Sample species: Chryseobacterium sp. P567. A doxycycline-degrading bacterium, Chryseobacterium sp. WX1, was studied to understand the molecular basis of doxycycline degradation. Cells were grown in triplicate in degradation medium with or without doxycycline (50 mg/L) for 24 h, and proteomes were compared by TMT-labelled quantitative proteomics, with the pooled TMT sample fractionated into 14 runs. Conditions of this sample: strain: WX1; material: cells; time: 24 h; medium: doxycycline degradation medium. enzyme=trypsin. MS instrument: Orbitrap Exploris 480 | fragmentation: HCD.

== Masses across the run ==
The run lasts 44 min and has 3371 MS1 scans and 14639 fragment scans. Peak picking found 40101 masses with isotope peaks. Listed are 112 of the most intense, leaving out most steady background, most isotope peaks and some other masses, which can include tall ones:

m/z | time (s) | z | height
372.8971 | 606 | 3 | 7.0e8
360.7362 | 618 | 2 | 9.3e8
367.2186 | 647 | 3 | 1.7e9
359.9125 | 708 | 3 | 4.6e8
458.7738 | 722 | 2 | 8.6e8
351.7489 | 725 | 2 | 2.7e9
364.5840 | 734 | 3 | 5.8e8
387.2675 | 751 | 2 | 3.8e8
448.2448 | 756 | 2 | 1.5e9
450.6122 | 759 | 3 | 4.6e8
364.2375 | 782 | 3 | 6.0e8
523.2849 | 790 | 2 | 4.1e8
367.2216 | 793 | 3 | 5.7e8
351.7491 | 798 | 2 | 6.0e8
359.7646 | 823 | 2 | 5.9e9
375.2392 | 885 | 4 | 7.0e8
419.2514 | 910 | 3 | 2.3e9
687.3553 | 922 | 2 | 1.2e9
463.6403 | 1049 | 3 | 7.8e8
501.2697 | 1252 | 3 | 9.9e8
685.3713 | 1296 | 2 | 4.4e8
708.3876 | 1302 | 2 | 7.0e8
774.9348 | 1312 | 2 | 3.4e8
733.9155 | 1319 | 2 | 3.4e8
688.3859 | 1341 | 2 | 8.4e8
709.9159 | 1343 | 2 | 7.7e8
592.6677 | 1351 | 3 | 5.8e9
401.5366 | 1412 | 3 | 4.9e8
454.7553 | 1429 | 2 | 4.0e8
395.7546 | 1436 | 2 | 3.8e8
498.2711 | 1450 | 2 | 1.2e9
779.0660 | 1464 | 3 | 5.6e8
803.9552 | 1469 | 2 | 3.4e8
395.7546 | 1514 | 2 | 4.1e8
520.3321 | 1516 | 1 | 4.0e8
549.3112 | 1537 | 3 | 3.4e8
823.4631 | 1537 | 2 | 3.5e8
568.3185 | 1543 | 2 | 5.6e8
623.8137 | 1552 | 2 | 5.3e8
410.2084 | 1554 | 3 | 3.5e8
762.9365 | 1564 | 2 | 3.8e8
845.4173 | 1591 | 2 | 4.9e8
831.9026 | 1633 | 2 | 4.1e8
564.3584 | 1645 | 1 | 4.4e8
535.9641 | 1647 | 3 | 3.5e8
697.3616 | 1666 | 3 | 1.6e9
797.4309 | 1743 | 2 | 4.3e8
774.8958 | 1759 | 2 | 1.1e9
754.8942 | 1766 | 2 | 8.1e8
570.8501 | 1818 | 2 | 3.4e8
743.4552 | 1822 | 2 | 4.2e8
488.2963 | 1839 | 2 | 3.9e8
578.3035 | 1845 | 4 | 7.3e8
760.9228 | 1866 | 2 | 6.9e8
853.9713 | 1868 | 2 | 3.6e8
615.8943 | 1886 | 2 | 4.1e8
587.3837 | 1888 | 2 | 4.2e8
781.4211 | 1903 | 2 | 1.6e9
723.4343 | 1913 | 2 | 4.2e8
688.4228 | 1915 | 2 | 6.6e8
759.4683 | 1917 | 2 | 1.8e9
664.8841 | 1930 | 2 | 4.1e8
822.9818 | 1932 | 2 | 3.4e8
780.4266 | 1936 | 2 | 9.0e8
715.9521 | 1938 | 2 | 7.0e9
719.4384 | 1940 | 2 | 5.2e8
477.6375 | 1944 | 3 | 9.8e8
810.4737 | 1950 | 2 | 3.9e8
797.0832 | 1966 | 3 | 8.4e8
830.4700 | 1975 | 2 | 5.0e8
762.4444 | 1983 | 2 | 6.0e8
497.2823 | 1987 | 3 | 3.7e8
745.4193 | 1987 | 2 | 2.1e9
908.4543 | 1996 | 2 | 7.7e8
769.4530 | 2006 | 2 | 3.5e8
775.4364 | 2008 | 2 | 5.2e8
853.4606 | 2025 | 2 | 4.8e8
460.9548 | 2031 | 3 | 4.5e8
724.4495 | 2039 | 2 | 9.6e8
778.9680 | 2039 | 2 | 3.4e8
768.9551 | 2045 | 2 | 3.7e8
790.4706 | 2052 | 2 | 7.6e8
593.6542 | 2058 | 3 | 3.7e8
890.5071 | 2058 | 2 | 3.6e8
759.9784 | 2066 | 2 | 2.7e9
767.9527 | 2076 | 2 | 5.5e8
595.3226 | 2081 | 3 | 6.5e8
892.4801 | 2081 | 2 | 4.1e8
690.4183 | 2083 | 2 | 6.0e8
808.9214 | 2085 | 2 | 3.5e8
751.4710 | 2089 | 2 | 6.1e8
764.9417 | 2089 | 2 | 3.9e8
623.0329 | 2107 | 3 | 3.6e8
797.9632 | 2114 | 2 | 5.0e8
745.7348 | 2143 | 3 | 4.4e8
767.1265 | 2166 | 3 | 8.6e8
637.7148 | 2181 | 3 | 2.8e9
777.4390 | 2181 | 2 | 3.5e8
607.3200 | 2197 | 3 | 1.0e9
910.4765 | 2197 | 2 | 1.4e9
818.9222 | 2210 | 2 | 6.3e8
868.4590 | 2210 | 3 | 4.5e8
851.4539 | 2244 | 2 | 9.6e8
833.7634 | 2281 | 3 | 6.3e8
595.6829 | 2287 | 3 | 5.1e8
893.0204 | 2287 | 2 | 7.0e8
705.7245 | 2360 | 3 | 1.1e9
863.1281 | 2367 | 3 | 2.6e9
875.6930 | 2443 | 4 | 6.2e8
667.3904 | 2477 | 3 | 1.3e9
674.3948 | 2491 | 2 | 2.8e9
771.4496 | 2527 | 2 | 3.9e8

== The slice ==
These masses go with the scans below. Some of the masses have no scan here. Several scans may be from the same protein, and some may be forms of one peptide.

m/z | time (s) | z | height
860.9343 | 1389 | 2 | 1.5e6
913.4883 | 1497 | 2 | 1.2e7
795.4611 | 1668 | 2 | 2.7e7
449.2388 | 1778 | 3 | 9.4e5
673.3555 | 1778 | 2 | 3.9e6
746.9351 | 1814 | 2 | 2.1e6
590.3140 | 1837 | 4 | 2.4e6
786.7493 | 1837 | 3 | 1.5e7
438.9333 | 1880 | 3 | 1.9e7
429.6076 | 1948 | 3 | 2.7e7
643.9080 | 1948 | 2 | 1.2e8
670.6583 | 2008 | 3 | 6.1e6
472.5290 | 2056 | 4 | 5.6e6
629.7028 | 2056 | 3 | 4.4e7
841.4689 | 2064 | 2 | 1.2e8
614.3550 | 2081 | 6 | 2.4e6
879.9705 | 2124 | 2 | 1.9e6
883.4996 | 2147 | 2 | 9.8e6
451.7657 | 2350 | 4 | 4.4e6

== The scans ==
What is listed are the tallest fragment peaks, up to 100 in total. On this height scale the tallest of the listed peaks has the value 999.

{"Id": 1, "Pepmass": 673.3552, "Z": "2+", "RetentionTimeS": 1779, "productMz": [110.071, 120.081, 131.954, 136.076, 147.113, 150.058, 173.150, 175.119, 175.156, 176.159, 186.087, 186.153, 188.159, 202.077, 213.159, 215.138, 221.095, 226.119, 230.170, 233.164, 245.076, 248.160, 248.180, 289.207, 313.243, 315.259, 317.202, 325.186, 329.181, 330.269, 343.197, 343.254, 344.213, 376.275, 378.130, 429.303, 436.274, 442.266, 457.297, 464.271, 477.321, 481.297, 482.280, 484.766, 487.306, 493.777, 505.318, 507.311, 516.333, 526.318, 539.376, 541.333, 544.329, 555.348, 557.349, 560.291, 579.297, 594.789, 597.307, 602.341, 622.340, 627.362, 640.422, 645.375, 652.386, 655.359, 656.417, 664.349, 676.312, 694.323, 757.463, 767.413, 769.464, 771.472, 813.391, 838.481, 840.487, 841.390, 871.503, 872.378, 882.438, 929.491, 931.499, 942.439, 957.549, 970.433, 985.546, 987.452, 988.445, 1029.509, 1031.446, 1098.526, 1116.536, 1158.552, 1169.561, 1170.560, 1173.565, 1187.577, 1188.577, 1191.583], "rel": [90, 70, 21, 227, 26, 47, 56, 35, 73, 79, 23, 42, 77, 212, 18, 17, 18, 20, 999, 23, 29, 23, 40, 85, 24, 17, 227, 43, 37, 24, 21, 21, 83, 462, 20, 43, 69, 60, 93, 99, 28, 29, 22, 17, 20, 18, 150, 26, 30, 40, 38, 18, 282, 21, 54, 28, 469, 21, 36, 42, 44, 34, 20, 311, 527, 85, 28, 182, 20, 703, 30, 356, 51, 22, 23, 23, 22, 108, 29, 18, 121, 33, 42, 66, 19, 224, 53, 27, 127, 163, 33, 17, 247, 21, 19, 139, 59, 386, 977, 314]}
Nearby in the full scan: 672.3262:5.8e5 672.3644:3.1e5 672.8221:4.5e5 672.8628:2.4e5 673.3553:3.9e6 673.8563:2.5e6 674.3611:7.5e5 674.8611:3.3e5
Peak identities: y1 +K(+229.16) at 376.275, y2 +E at 505.318, y3 +F at 652.386, y4 +D at 767.413, y5 +D at 882.438, y6 +F at 1029.509, b1 +(+229.16)-S at 317.202, b2 +F at 464.271, b3 +D at 579.297, b4 +D at 694.323, b5 +F at 841.390, b6 +E at 970.433, y2-H2O at 487.306, b4-H2O at 676.312, a1 at 289.207, a2 at 436.274, a5 at 813.391, a6 at 942.439, prec-H2O++ at 664.349, internal FDD at 378.130, F immonium at 120.081, tag ion at 230.170
Proposed peptide: (+229.16)-SFDDFEK(+229.16) - 99%
Source protein: Tyrosine-protein phosphatase (EU348_04855, A0A411DJH6, Chryseobacterium indologenes)

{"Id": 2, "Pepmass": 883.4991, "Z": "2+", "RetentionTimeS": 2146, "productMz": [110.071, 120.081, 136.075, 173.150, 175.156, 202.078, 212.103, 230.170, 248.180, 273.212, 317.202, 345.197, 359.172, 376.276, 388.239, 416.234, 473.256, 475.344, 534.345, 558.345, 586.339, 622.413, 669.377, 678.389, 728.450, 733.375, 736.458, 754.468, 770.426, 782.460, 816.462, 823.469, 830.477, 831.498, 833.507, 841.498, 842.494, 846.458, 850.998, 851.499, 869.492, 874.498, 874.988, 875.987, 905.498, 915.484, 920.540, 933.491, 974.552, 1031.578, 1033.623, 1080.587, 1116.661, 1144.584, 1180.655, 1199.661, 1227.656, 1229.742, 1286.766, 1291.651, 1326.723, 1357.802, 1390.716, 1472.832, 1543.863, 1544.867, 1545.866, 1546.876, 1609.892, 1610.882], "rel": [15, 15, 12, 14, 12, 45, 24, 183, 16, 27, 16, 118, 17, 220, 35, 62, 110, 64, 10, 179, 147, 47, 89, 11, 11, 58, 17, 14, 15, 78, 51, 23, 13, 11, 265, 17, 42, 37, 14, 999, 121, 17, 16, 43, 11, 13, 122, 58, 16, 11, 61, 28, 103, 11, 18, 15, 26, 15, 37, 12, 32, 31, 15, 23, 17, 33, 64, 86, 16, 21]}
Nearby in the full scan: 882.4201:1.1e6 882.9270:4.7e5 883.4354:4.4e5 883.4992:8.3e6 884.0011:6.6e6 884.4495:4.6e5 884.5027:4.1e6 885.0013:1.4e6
Peak identities: y1 +K(+229.16) at 376.276, y2 +V at 475.344, y3 +F at 622.413, y4 +N at 736.458, y5 +P at 833.507, y6 +S at 920.540, y7 +L at 1033.623, y8 +M(+15.99) at 1180.655, b1 +(+229.16)-D at 345.197, b2 +A at 416.234, b3 +G at 473.256, b4 +I at 586.339, b5 +M(+15.99) at 733.375, b6 +L at 846.458, b7 +S at 933.491, b9 +PN at 1144.584, b10 +F at 1291.651, b11 +V at 1390.716, y8-CH4SO at 1116.661, y9-CH4SO at 1229.742, y10-CH4SO at 1286.766, y11-CH4SO at 1357.802, b5-CH4SO at 669.377, b6-CH4SO at 782.460, b7-CH4SO at 869.492, b7-H2O at 915.484, b9-CH4SO at 1080.587, b10-CH4SO at 1227.656, b11-CH4SO at 1326.723, a1 at 317.202, a2 at 388.239, a4 at 558.345, a7 at 905.498, prec-CH4SO++ at 851.499, prec-H2O++ at 874.498, prec-NH3++ at 874.988, internal PNF at 359.172, F immonium at 120.081, tag ion at 230.170
Proposed peptide: (+229.16)-DAGIM(+15.99)LSPNFVK(+229.16) - 99%
Source protein: Glyceraldehyde-3-phosphate dehydrogenase (gap, A0A411DKE2, Chryseobacterium indologenes)

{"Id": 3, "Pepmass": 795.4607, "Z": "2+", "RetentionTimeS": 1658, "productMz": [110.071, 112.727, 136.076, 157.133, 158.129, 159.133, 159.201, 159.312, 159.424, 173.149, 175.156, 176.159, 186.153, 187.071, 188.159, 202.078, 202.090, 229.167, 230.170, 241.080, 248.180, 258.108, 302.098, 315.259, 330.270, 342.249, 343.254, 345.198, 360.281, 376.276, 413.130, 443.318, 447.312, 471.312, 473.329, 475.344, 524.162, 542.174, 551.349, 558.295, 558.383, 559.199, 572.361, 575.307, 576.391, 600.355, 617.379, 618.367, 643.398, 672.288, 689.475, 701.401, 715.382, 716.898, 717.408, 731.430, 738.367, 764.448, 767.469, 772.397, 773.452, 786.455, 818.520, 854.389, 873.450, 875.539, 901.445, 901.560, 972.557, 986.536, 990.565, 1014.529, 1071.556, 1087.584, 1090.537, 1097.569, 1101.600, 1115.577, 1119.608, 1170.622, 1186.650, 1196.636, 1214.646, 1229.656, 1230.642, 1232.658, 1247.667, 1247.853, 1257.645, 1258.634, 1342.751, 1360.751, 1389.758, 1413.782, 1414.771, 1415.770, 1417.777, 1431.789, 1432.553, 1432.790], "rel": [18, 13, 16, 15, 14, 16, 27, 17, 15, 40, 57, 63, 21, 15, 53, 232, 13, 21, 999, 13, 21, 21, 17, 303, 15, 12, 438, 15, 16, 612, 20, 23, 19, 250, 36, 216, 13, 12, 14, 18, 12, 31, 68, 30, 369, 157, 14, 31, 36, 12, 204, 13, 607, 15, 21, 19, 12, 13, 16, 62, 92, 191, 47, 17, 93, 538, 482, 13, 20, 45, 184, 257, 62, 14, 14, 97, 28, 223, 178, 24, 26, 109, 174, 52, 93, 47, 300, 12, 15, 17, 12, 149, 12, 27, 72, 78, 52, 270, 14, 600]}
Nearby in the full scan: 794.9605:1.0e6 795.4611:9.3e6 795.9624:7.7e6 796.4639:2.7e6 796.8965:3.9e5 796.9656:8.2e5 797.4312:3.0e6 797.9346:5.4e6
Peak identities: y1 +K(+229.16) at 376.276, y2 +V at 475.344, y3 +T at 576.391, y4 +I at 689.475, y5 +E at 818.520, y6 +G at 875.539, y7 +D at 990.565, y8 +E at 1119.608, y9 +Q at 1247.667, b1 +(+229.16)-I at 343.254, b2 +Q at 471.312, b3 +E at 600.355, b4 +D at 715.382, b5 +G at 772.397, b6 +E at 901.445, b7 +I at 1014.529, b8 +T at 1115.577, b9 +V at 1214.646, y3-H2O at 558.383, y7-H2O at 972.557, y8-H2O at 1101.600, y9-H2O at 1229.656, y9-NH3 at 1230.642, b8-H2O at 1097.569, b9-H2O at 1196.636, a1 at 315.259, a2 at 443.318, a3 at 572.361, a6 at 873.450, a7 at 986.536, a8 at 1087.584, a9 at 1186.650, prec-H2O++ at 786.455, internal GE at 187.071, internal QE at 258.108, internal EDG at 302.098, tag ion at 230.170
Proposed peptide: (+229.16)-IQEDGEITVK(+229.16) - 99%
Source protein: Long-chain fatty acid--CoA ligase (EU348_08450, A0A411DLF2, Chryseobacterium indologenes)

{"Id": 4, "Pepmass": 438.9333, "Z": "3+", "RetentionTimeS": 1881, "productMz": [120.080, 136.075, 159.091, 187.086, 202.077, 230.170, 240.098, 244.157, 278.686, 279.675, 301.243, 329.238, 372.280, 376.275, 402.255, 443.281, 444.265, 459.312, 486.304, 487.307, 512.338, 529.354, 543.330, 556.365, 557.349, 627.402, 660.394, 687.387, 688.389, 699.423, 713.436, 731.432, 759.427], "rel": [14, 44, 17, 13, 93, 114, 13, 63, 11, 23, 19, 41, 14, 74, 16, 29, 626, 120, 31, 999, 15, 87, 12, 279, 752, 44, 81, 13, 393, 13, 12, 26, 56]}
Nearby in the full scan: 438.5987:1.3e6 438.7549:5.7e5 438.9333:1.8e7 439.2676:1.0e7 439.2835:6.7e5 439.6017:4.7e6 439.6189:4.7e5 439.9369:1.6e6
Peak identities: y1 +K(+229.16) at 376.275, y2 +T(-18.01) at 459.312, y3 +P at 556.365, y3++ at 278.686, y4 +A at 627.402, b1 +(+229.16)-V at 329.238, b2 +D at 444.265, b3 +L at 557.349, b4 +M at 688.389, b5 +A at 759.427, a1 at 301.243, a3 at 529.354, a4 at 660.394, a5 at 731.432, tag ion at 230.170
Proposed peptide: (+229.16)-VDLMAPT(-18.01)K(+229.16) - 90%
Source protein: Uroporphyrinogen-III synthase (EU348_17745, A0A411DUC1, Chryseobacterium indologenes)

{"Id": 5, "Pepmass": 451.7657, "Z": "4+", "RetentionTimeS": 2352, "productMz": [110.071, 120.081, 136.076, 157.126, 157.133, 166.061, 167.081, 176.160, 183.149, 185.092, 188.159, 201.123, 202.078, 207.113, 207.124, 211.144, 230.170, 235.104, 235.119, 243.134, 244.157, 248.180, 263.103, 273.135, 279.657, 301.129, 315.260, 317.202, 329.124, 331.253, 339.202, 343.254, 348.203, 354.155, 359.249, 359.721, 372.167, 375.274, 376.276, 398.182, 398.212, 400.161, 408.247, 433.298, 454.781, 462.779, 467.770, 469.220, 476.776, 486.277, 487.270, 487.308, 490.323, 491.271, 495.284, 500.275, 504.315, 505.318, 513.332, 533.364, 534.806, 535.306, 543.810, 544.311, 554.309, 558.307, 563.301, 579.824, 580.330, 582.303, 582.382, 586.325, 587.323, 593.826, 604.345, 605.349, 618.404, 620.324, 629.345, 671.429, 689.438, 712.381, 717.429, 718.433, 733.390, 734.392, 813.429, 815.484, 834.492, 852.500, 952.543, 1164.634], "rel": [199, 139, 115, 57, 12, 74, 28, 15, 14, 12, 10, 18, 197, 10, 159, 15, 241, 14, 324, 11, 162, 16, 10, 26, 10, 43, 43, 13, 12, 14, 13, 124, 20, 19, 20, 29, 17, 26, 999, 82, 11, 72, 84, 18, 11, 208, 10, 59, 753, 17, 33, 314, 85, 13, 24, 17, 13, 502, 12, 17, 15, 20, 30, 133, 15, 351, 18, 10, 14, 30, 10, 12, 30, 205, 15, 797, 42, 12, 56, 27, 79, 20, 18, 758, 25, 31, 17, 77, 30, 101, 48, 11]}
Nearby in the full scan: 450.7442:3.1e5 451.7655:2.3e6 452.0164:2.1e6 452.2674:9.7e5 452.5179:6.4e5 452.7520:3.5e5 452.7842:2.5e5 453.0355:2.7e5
Peak identities: y1 +K(+229.16) at 376.276, y2 +E at 505.318, y3 +L at 618.404, y4 +A at 689.438, y5 +Y at 852.500, y6++ +H at 495.284, y7++ +P at 543.810, b1 +(+229.16)-L at 343.254, b2 +F at 490.323, b3 +D at 605.349, b4 +I at 718.433, b5 +P at 815.484, b6 +H at 952.543, b6++ at 476.776, b7++ +Y at 558.307, b8++ +A at 593.826, y1-NH3 at 359.249, y2-H2O at 487.308, y2-H2O++ at 244.157, y4-H2O at 671.429, y5-H2O at 834.492, y6-H2O++ at 486.277, y7-H2O++ at 534.806, b6-H2O++ at 467.770, a1 at 315.260, internal IP-CO at 183.149, internal PH-CO at 207.124, internal IP at 211.144, internal PH at 235.119, internal LE at 243.134, internal FD at 263.103, internal HY-CO at 273.135, internal HY at 301.129, internal IPH at 348.203, internal HYA at 372.167, internal PHY at 398.182, internal PHYA at 469.220, internal PHYAL at 582.303, H immonium at 110.071, F immonium at 120.081, Y immonium at 136.076, tag ion at 230.170
Proposed peptide: (+229.16)-LFDIPHYALEK(+229.16) - 99%
Source protein: Long-chain fatty acid--CoA ligase (EU348_08450, A0A411DLF2, Chryseobacterium indologenes)

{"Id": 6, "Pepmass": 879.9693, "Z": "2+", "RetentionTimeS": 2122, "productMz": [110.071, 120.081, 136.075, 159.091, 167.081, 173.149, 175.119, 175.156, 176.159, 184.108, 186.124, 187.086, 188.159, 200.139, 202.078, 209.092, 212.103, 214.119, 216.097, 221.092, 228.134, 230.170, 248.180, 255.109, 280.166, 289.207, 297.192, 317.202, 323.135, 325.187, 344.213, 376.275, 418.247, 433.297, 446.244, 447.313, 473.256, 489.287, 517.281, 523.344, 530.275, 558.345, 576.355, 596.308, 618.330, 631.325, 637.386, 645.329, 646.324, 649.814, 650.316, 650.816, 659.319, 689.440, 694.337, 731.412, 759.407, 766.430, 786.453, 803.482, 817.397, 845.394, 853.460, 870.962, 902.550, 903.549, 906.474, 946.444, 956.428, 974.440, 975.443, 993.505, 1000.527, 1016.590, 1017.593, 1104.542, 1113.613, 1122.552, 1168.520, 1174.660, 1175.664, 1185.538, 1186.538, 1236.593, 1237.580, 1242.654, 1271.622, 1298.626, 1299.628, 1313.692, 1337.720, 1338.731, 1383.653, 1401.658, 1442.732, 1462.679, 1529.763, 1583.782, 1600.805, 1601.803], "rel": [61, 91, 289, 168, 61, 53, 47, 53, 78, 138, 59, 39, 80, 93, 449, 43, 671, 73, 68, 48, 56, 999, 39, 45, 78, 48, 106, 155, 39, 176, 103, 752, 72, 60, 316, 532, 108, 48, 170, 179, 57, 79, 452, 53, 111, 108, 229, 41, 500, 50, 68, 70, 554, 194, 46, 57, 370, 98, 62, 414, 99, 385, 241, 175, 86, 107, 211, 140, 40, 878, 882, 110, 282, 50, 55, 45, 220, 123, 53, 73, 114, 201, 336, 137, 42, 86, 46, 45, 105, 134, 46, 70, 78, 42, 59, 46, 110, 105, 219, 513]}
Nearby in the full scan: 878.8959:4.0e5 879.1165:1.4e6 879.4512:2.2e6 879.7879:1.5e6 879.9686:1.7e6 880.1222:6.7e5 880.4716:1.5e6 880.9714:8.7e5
Peak identities: y1 +K(+229.16) at 376.275, y2 +F at 523.344, y3 +N at 637.386, y4 +E at 766.430, y5 +S at 853.460, y6 +F at 1000.527, y7 +L at 1113.613, y8 +E at 1242.654, y9 +A at 1313.692, y10 +E at 1442.732, b1 +(+229.16)-S at 317.202, b2 +E at 446.244, b3 +A at 517.281, b4 +E at 646.324, b5 +L at 759.407, b6 +F at 906.474, b7 +S at 993.505, b8 +E at 1122.552, b9 +N at 1236.593, b10 +F at 1383.653, b8-H2O at 1104.542, a1 at 289.207, a2 at 418.247, a3 at 489.287, a4 at 618.330, a5 at 731.412, prec-H2O++ at 870.962, F immonium at 120.081, tag ion at 230.170
Proposed peptide: (+229.16)-SEAELFSENFK(+229.16) - 99%
Source protein: YdcF family protein (EG352_03370, A0AAD0YQB4, Chryseobacterium indologenes)

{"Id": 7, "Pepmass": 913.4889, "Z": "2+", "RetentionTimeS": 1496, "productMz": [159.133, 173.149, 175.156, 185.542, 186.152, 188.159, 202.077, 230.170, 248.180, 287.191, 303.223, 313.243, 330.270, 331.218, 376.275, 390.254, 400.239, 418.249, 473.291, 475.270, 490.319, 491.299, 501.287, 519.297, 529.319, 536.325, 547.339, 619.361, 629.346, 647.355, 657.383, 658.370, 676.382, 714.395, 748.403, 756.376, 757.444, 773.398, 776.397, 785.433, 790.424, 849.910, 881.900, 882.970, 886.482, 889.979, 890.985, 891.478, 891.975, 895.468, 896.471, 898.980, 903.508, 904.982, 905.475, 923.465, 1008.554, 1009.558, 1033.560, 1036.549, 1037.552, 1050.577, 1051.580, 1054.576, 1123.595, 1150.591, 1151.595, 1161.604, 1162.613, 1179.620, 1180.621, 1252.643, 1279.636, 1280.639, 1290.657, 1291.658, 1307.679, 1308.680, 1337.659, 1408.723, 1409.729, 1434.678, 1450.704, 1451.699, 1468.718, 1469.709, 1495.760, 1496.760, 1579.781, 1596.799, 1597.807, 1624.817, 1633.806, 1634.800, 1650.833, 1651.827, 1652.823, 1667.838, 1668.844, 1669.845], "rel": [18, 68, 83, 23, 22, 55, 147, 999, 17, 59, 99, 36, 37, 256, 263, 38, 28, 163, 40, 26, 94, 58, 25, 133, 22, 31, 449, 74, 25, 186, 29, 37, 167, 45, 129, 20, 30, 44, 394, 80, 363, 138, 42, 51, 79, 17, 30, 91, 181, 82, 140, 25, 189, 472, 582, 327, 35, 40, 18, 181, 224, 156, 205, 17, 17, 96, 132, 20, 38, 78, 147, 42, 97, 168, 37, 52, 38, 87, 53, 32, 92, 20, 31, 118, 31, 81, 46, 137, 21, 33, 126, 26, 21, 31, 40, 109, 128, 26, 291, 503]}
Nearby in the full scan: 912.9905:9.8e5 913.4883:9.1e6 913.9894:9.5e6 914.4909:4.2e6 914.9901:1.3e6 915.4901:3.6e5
Peak identities: y1 +K(+229.16) at 376.275, y2 +N at 490.319, y3 +G at 547.339, y4 +E at 676.382, y5 +N at 790.424, y6 +I at 903.508, y7 +F at 1050.577, y8 +E at 1179.620, y9 +Q at 1307.679, y10 +T at 1408.723, y11 +S at 1495.760, b1 +(+229.16)-T at 331.218, b2 +S at 418.249, b3 +T at 519.297, b4 +Q at 647.355, b5 +E at 776.397, b6 +F at 923.465, b7 +I at 1036.549, b8 +N at 1150.591, b9 +E at 1279.636, b11 +GN at 1450.704, y2-NH3 at 473.291, y4-H2O at 658.370, y5-NH3 at 773.398, y6-NH3 at 886.482, y8-H2O at 1161.604, y9-NH3 at 1290.657, b2-H2O at 400.239, b3-H2O at 501.287, b4-H2O at 629.346, a1 at 303.223, a2 at 390.254, a3 at 491.299, a4 at 619.361, a5 at 748.403, a6 at 895.468, a7 at 1008.554, prec-NH3++ at 904.982, tag ion at 230.170, prec-NH3++ isotope at 905.475, a7 isotope at 1009.558, b7 isotope at 1037.552, y7 isotope at 1051.580, b8 isotope at 1151.595, y9-NH3 isotope at 1291.658
Proposed peptide: (+229.16)-TSTQEFINEGNK(+229.16) - 99%
Source protein: Long-chain fatty acid--CoA ligase (EU348_08450, A0A411DLF2, Chryseobacterium indologenes)

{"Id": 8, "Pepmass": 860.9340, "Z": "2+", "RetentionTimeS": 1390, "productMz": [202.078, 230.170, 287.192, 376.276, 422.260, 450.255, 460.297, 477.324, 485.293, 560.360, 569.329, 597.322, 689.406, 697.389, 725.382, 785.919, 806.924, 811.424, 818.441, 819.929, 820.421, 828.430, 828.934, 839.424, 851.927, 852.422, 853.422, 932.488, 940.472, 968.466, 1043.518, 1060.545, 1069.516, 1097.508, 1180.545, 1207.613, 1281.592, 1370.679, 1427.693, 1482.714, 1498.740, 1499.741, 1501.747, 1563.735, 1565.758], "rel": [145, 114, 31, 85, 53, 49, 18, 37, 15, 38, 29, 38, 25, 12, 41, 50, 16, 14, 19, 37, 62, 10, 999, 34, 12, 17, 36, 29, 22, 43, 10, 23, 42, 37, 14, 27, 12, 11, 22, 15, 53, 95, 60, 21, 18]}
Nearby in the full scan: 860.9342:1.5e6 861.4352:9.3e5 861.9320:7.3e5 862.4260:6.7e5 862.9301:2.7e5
Peak identities: y1 +K(+229.16) at 376.276, y2 +T at 477.324, b1 +(+229.16)-G at 287.192, b2 +Y at 450.255, b3 +F at 597.322, b4 +Q at 725.382, b5 +N at 839.424, b6 +E at 968.466, b7 +E at 1097.508, y2-NH3 at 460.297, y3-CH4SO at 560.360, y4-CH4SO at 689.406, y5-CH4SO at 818.441, y6-CH4SO at 932.488, y7-CH4SO at 1060.545, y8-CH4SO at 1207.613, y9-CH4SO at 1370.679, b8-CH4SO at 1180.545, b9-CH4SO at 1281.592, a2 at 422.260, a3 at 569.329, a4 at 697.389, a5 at 811.424, a6 at 940.472, a7 at 1069.516, prec-CH4SO++ at 828.934, prec-H2O++ at 851.927, prec-NH3++ at 852.422, tag ion at 230.170
Proposed peptide: (+229.16)-GYFQNEEM(+15.99)TK(+229.16) - 99%
Source protein: a variant or close relative of Long-chain fatty acid--CoA ligase (EU348_08450, A0A411DLF2, Chryseobacterium indologenes)

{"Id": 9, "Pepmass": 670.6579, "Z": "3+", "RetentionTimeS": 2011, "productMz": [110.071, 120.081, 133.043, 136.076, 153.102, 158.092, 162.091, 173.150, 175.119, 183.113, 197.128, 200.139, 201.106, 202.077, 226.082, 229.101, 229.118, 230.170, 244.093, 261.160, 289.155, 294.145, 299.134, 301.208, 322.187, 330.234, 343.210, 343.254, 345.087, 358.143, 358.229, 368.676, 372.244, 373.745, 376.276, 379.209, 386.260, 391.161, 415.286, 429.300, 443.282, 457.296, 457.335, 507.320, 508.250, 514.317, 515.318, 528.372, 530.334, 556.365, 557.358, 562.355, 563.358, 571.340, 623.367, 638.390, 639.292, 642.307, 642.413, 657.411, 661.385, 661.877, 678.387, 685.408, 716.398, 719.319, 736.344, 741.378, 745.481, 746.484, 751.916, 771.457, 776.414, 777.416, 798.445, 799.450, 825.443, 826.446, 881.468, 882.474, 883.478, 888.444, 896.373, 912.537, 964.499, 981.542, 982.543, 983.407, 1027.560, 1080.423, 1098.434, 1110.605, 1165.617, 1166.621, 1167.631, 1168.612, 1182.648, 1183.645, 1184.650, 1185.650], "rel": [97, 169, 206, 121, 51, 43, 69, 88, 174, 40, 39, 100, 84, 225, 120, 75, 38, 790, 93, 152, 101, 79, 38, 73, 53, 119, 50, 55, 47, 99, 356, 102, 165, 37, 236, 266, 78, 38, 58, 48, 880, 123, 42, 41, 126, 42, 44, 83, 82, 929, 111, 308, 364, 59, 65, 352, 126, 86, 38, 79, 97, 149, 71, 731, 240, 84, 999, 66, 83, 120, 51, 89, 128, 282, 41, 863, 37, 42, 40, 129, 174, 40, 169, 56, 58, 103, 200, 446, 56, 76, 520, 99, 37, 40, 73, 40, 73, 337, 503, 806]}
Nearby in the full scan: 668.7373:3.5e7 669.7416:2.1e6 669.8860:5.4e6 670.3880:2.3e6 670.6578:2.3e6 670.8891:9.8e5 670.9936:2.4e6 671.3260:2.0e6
Peak identities: y1 +R at 175.119, y2 +F at 322.187, y3 +G at 379.209, y4 +E at 508.250, y5 +M at 639.292, y6 +P at 736.344, y6++ at 368.676, y7 +C(+57.02) at 896.373, y8 +S at 983.407, y9 +D at 1098.434, b1 +(+229.16)-A at 301.208, b2 +A at 372.244, b3 +A at 443.282, b4 +I at 556.365, b5 +E at 685.408, b6 +N at 799.450, b7 +I at 912.537, b8 +D at 1027.560, y1-NH3 at 158.092, y6-NH3 at 719.319, y9-H2O at 1080.423, a3 at 415.286, a4 at 528.372, a5 at 657.411, a6 at 771.457, internal PM-CO at 201.106, internal EN-H2O at 226.082, internal PM at 229.101, internal ID at 229.118, internal EN at 244.093, internal PME at 358.143, F immonium at 120.081, C(cam) immonium at 133.043, tag ion at 230.170
Proposed peptide: (+229.16)-AAAIENIDSC(+57.02)PMEGFR - 99%
Source protein: NAD(P)H-dependent oxidoreductase (EU348_17535, A0A411DRC6, Chryseobacterium indologenes)

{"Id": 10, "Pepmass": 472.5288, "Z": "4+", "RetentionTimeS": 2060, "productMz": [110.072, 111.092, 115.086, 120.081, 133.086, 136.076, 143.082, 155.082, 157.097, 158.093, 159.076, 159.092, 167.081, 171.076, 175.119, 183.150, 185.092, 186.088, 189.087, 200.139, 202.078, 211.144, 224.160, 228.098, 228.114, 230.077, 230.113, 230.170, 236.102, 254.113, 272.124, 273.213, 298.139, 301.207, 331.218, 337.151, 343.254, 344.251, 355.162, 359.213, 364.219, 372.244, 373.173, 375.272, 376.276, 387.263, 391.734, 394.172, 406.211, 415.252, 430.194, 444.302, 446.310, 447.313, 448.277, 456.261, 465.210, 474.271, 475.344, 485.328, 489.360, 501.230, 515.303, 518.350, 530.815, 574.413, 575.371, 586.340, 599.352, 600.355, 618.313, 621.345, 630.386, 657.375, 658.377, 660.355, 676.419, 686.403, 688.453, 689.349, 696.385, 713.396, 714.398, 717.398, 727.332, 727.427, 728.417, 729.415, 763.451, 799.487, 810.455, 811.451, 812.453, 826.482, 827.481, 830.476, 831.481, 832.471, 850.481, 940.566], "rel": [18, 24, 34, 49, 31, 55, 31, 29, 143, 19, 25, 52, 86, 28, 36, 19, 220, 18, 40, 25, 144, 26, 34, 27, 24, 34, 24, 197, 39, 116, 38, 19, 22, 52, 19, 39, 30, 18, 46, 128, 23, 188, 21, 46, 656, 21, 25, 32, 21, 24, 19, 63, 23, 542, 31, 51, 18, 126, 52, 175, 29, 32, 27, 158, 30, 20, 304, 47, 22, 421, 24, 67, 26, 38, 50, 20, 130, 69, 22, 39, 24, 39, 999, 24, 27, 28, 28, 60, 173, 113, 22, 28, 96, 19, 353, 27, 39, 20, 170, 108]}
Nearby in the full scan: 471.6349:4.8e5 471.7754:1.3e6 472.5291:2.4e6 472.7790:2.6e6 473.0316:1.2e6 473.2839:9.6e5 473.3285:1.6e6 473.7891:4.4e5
Peak identities: y1 +K(+229.16) at 376.276, y2 +A at 447.313, y2++ at 224.160, y3 +A at 518.350, y4 +G at 575.371, y5 +T at 676.419, y6 +S at 763.451, y7 +S at 850.481, y8++ +P at 474.271, y9++ +I at 530.815, b1 +(+229.16)-A at 301.207, b2 +A at 372.244, b3 +L at 485.328, b4 +N(+0.98) at 600.355, b5 +N at 714.398, b6 +I at 827.481, b7 +I at 940.566, y7-H2O at 832.471, b5-H2O at 696.385, b6-NH3 at 810.455, a1 at 273.213, a2 at 344.251, a5 at 686.403, a6 at 799.487, internal AA-CO at 115.086, internal AA at 143.082, internal PS-CO at 157.097, internal TG at 159.076, internal PS-H2O at 167.081, internal ST-H2O at 171.076, internal IP-CO at 183.150, internal PS at 185.092, internal ST at 189.087, internal IP at 211.144, internal N(+0.98)N at 230.077, internal TGA at 230.113, internal PSS-H2O at 254.113, internal PSS at 272.124, internal PSST at 373.173, internal PSSTG at 430.194, internal PSSTGA at 501.230, tag ion at 230.170
Proposed peptide: (+229.16)-AALN(+0.98)NIIPSSTGAAK(+229.16) - 98%
Source protein: Glyceraldehyde-3-phosphate dehydrogenase (gap, A0A411DKE2, Chryseobacterium indologenes)

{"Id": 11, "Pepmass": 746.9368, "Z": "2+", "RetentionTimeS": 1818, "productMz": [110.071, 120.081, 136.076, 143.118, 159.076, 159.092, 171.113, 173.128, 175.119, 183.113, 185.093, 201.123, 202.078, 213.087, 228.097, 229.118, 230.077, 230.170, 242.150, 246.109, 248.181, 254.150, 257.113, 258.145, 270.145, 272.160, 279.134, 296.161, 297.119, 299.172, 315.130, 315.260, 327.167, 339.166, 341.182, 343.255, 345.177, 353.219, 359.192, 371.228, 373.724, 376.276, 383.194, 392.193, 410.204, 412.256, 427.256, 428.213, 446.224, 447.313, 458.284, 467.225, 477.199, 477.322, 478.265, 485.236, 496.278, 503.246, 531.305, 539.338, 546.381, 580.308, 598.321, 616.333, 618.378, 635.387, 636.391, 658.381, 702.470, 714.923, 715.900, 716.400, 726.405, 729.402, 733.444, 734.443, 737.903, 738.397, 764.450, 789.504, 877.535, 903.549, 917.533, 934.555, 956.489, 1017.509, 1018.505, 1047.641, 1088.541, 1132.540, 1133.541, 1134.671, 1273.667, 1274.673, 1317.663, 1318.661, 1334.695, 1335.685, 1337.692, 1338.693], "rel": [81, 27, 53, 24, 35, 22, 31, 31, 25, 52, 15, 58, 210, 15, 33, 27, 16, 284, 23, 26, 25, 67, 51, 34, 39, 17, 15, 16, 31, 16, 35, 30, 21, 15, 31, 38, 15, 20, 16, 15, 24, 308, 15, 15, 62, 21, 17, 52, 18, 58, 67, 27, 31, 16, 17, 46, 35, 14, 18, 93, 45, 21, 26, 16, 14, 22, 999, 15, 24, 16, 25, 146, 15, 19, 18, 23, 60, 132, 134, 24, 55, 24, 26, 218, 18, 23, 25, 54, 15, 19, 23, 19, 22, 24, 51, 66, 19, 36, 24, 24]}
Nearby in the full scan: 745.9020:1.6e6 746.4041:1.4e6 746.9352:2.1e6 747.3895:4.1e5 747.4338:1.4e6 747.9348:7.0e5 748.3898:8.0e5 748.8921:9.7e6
Peak identities: y1 +K(+229.16) at 376.276, y2 +Y at 539.338, y3 +P at 636.391, y4 +Q at 764.450, y5 +L at 877.535, y6 +G at 934.555, y7 +L at 1047.641, y8 +S at 1134.671, b2 +LS at 201.123, b3 +A at 272.160, b4 +S at 359.192, b5 +S at 446.224, b7 +LG at 616.333, y3-H2O at 618.378, y6-NH3 at 917.533, b2-H2O at 183.113, b3-H2O at 254.150, b4-H2O at 341.182, b5-H2O at 428.213, b7-H2O at 598.321, a2 at 173.128, internal LG-CO at 143.118, internal SA at 159.076, internal LG at 171.113, internal SAS-H2O at 228.097, internal LQ at 242.150, internal SAS at 246.109, internal SLG at 258.145, internal GLQ at 299.172, internal SSLG at 345.177, internal SLGL at 371.228, internal LGLQ at 412.256, Y immonium at 136.076, tag ion at 230.170
Proposed peptide: LSASSLGLQPYK(+229.16) - 90%
Source protein: NAD(P)H-dependent oxidoreductase (EU348_17535, A0A411DRC6, Chryseobacterium indologenes)

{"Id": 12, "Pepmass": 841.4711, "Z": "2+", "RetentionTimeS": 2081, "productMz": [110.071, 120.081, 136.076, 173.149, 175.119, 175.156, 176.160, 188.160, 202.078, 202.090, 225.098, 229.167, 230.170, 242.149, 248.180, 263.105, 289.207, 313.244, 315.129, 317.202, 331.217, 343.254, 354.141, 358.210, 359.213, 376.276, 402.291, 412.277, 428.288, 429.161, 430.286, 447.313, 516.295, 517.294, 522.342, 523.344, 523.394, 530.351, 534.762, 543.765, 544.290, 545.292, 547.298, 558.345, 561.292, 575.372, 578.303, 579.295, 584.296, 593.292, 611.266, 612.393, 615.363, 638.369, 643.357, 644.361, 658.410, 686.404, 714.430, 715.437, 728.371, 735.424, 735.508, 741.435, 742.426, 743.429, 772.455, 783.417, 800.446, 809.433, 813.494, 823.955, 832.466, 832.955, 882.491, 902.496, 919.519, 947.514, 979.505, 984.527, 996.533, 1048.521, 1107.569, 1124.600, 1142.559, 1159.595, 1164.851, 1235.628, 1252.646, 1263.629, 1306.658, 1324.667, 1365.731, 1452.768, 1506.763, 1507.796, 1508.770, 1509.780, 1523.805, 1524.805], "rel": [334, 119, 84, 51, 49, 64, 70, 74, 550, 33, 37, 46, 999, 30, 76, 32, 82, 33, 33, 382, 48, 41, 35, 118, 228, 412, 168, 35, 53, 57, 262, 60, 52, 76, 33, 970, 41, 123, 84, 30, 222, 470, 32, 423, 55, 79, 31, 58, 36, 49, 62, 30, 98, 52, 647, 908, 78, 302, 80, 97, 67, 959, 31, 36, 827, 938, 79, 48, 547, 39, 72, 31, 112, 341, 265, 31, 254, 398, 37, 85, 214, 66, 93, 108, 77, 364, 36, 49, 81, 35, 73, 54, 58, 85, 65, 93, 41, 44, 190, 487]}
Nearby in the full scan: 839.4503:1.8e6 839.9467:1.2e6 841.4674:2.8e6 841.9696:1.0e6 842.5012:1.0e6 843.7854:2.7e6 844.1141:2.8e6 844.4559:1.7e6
Peak identities: y1 +K(+229.16) at 376.276, y2 +F at 523.344, y3 +D at 638.369, y4 +P at 735.424, y5 +F at 882.491, y6 +N at 996.533, y7 +Q at 1124.600, y8 +Q at 1252.646, y9 +L at 1365.731, b1 +(+229.16)-S at 317.202, b2 +L at 430.286, b3 +Q at 558.345, b4 +Q at 686.404, b5 +N at 800.446, b6 +F at 947.514, b8 +PD at 1159.595, b9 +F at 1306.658, y6-NH3 at 979.505, y7-NH3 at 1107.569, y8-NH3 at 1235.628, b2-H2O at 412.277, b5-NH3 at 783.417, b8-NH3 at 1142.559, a1 at 289.207, a2 at 402.291, a3 at 530.351, a4 at 658.410, a5 at 772.455, a6 at 919.519, prec-H2O++ at 832.466, prec-NH3++ at 832.955, internal LQ at 242.149, F immonium at 120.081, tag ion at 230.170
Proposed peptide: (+229.16)-SLQQNFPDFK(+229.16) - 99%
Source protein: Uroporphyrinogen-III synthase (EU348_17745, A0A411DUC1, Chryseobacterium indologenes)

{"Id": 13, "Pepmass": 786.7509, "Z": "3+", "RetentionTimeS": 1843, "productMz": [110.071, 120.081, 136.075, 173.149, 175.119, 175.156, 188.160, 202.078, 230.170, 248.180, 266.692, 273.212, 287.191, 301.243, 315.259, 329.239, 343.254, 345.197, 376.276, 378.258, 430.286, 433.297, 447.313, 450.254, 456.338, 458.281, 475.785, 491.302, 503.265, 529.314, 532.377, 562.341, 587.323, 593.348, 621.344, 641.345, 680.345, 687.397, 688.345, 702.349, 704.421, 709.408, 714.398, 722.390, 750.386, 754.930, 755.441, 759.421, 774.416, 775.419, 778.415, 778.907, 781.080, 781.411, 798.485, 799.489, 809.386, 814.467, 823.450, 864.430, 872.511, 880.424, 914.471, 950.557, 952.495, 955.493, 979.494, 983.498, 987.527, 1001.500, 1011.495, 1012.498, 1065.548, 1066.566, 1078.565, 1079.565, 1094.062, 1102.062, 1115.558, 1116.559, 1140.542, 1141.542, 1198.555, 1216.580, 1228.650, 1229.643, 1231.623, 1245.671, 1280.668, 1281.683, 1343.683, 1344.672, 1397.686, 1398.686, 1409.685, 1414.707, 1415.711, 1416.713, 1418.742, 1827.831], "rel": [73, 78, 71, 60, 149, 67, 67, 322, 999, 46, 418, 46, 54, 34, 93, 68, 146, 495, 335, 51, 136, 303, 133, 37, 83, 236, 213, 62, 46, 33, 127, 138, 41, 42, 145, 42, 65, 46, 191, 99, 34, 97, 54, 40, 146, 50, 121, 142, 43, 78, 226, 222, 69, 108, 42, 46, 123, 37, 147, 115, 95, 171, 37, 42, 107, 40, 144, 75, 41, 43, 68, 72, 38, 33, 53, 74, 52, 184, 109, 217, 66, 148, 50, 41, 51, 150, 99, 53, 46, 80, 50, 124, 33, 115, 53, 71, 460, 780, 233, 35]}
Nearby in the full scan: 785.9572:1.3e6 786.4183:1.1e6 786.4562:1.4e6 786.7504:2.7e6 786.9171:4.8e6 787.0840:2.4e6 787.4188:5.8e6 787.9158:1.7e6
Peak identities: y1 +R at 175.119, y2 +K(+229.16) at 532.377, y2++ at 266.692, y4 +GD at 704.421, y6 +FV at 950.557, y6++ at 475.785, y9 +SQD at 1280.668, b1 +(+229.16)-G at 287.191, b2 +Y at 450.254, b4 +TE at 680.345, b5 +E at 809.386, b6 +A at 880.424, b7 +V at 979.494, b8 +V at 1078.565, y4-NH3 at 687.397, prec-NH3+++ at 781.080, F immonium at 120.081, Y immonium at 136.075, tag ion at 230.170, prec-NH3+++ isotope at 781.411
Proposed peptide: (+229.16)-GYTEEAVVSQDFVGDK(+229.16)R - 99%
Source protein: Glyceraldehyde-3-phosphate dehydrogenase (gap, A0A411DKE2, Chryseobacterium indologenes)

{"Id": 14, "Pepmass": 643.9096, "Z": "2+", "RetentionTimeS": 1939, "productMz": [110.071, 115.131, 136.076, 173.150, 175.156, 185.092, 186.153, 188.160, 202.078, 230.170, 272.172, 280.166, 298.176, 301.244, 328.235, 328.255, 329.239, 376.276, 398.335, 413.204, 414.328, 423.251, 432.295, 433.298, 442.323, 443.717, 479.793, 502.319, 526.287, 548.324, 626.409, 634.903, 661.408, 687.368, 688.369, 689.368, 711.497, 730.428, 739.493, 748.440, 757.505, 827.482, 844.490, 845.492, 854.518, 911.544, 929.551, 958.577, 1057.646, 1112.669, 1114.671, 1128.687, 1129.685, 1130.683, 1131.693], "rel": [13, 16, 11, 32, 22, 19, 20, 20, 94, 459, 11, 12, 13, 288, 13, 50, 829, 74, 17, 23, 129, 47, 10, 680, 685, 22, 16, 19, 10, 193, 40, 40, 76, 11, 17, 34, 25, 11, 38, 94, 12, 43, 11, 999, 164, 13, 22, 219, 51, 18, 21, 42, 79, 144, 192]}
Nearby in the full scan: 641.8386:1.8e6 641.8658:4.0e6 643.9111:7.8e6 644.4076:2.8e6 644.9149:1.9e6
Peak identities: y1 +K(+229.16) at 376.276, y2 +G at 433.298, y3 +N(+0.98) at 548.324, y4 +L at 661.408, y5 +S at 748.440, y6 +P at 845.492, y6++ at 423.251, y7 +I at 958.577, y7++ at 479.793, b1 +(+229.16)-V at 329.239, b2 +I at 442.323, b4 +PS at 626.409, b5 +L at 739.493, b6 +N(+0.98) at 854.518, b7 +G at 911.544, y5-H2O at 730.428, y6-H2O at 827.482, a1 at 301.244, a2 at 414.328, a5 at 711.497, prec-H2O++ at 634.903, internal PS at 185.092, internal IPS-H2O at 280.166, internal IPS at 298.176, internal PSLN(+0.98) at 413.204, tag ion at 230.170
Proposed peptide: (+229.16)-VIPSLN(+0.98)GK(+229.16) - 99%
Source protein: Glyceraldehyde-3-phosphate dehydrogenase (gap, A0A411DKE2, Chryseobacterium indologenes)

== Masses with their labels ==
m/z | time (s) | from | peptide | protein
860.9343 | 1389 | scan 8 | (+229.16)-GYFQNEEM(+15.99)TK(+229.16) | a variant or close relative of Long-chain fatty acid--CoA ligase (A0A411DLF2)
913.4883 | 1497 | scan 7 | (+229.16)-TSTQEFINEGNK(+229.16) | Long-chain fatty acid--CoA ligase (A0A411DLF2)
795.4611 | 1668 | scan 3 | (+229.16)-IQEDGEITVK(+229.16) | Long-chain fatty acid--CoA ligase (A0A411DLF2)
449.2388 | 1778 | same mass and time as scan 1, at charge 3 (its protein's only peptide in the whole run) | (+229.16)-SFDDFEK(+229.16) | Tyrosine-protein phosphatase (A0A411DJH6) (rests on one peptide)
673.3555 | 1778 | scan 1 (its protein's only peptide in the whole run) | (+229.16)-SFDDFEK(+229.16) | Tyrosine-protein phosphatase (A0A411DJH6) (rests on one peptide)
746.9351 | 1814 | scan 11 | LSASSLGLQPYK(+229.16) | NAD(P)H-dependent oxidoreductase (A0A411DRC6)
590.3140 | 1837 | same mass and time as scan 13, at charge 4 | (+229.16)-GYTEEAVVSQDFVGDK(+229.16)R | gap
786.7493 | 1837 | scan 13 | (+229.16)-GYTEEAVVSQDFVGDK(+229.16)R | gap
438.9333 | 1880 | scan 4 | (+229.16)-VDLMAPT(-18.01)K(+229.16) | Uroporphyrinogen-III synthase (A0A411DUC1)
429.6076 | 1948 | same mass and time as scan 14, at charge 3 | (+229.16)-VIPSLN(+0.98)GK(+229.16) | gap
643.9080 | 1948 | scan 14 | (+229.16)-VIPSLN(+0.98)GK(+229.16) | gap
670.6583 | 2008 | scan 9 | (+229.16)-AAAIENIDSC(+57.02)PMEGFR | NAD(P)H-dependent oxidoreductase (A0A411DRC6)
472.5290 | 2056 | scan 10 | (+229.16)-AALN(+0.98)NIIPSSTGAAK(+229.16) | gap
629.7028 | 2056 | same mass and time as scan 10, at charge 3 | (+229.16)-AALN(+0.98)NIIPSSTGAAK(+229.16) | gap
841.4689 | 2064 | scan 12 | (+229.16)-SLQQNFPDFK(+229.16) | Uroporphyrinogen-III synthase (A0A411DUC1)
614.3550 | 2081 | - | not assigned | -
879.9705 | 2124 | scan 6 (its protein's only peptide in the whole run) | (+229.16)-SEAELFSENFK(+229.16) | YdcF family protein (A0AAD0YQB4) (rests on one peptide)
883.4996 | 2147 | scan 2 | (+229.16)-DAGIM(+15.99)LSPNFVK(+229.16) | gap
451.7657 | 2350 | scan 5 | (+229.16)-LFDIPHYALEK(+229.16) | Long-chain fatty acid--CoA ligase (A0A411DLF2)

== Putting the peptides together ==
- Scans 2, 10, 13 and 14: 4 peptides of Glyceraldehyde-3-phosphate dehydrogenase (gap, A0A411DKE2, Chryseobacterium indologenes). These scans cover residues 201-215, 220-227, 275-291 and 298-309 of its 334 residues.
- Scans 3, 5, 7 and 8: 4 peptides of Long-chain fatty acid--CoA ligase (EU348_08450, A0A411DLF2, Chryseobacterium indologenes) or of its close relatives.
- Scans 4 and 12: 2 peptides of Uroporphyrinogen-III synthase (EU348_17745, A0A411DUC1, Chryseobacterium indologenes). These scans cover residues 188-197 and 221-228 of its 246 residues.
- Scans 9 and 11: 2 peptides of NAD(P)H-dependent oxidoreductase (EU348_17535, A0A411DRC6, Chryseobacterium indologenes). These scans cover residues 35-46 and 144-159 of its 208 residues.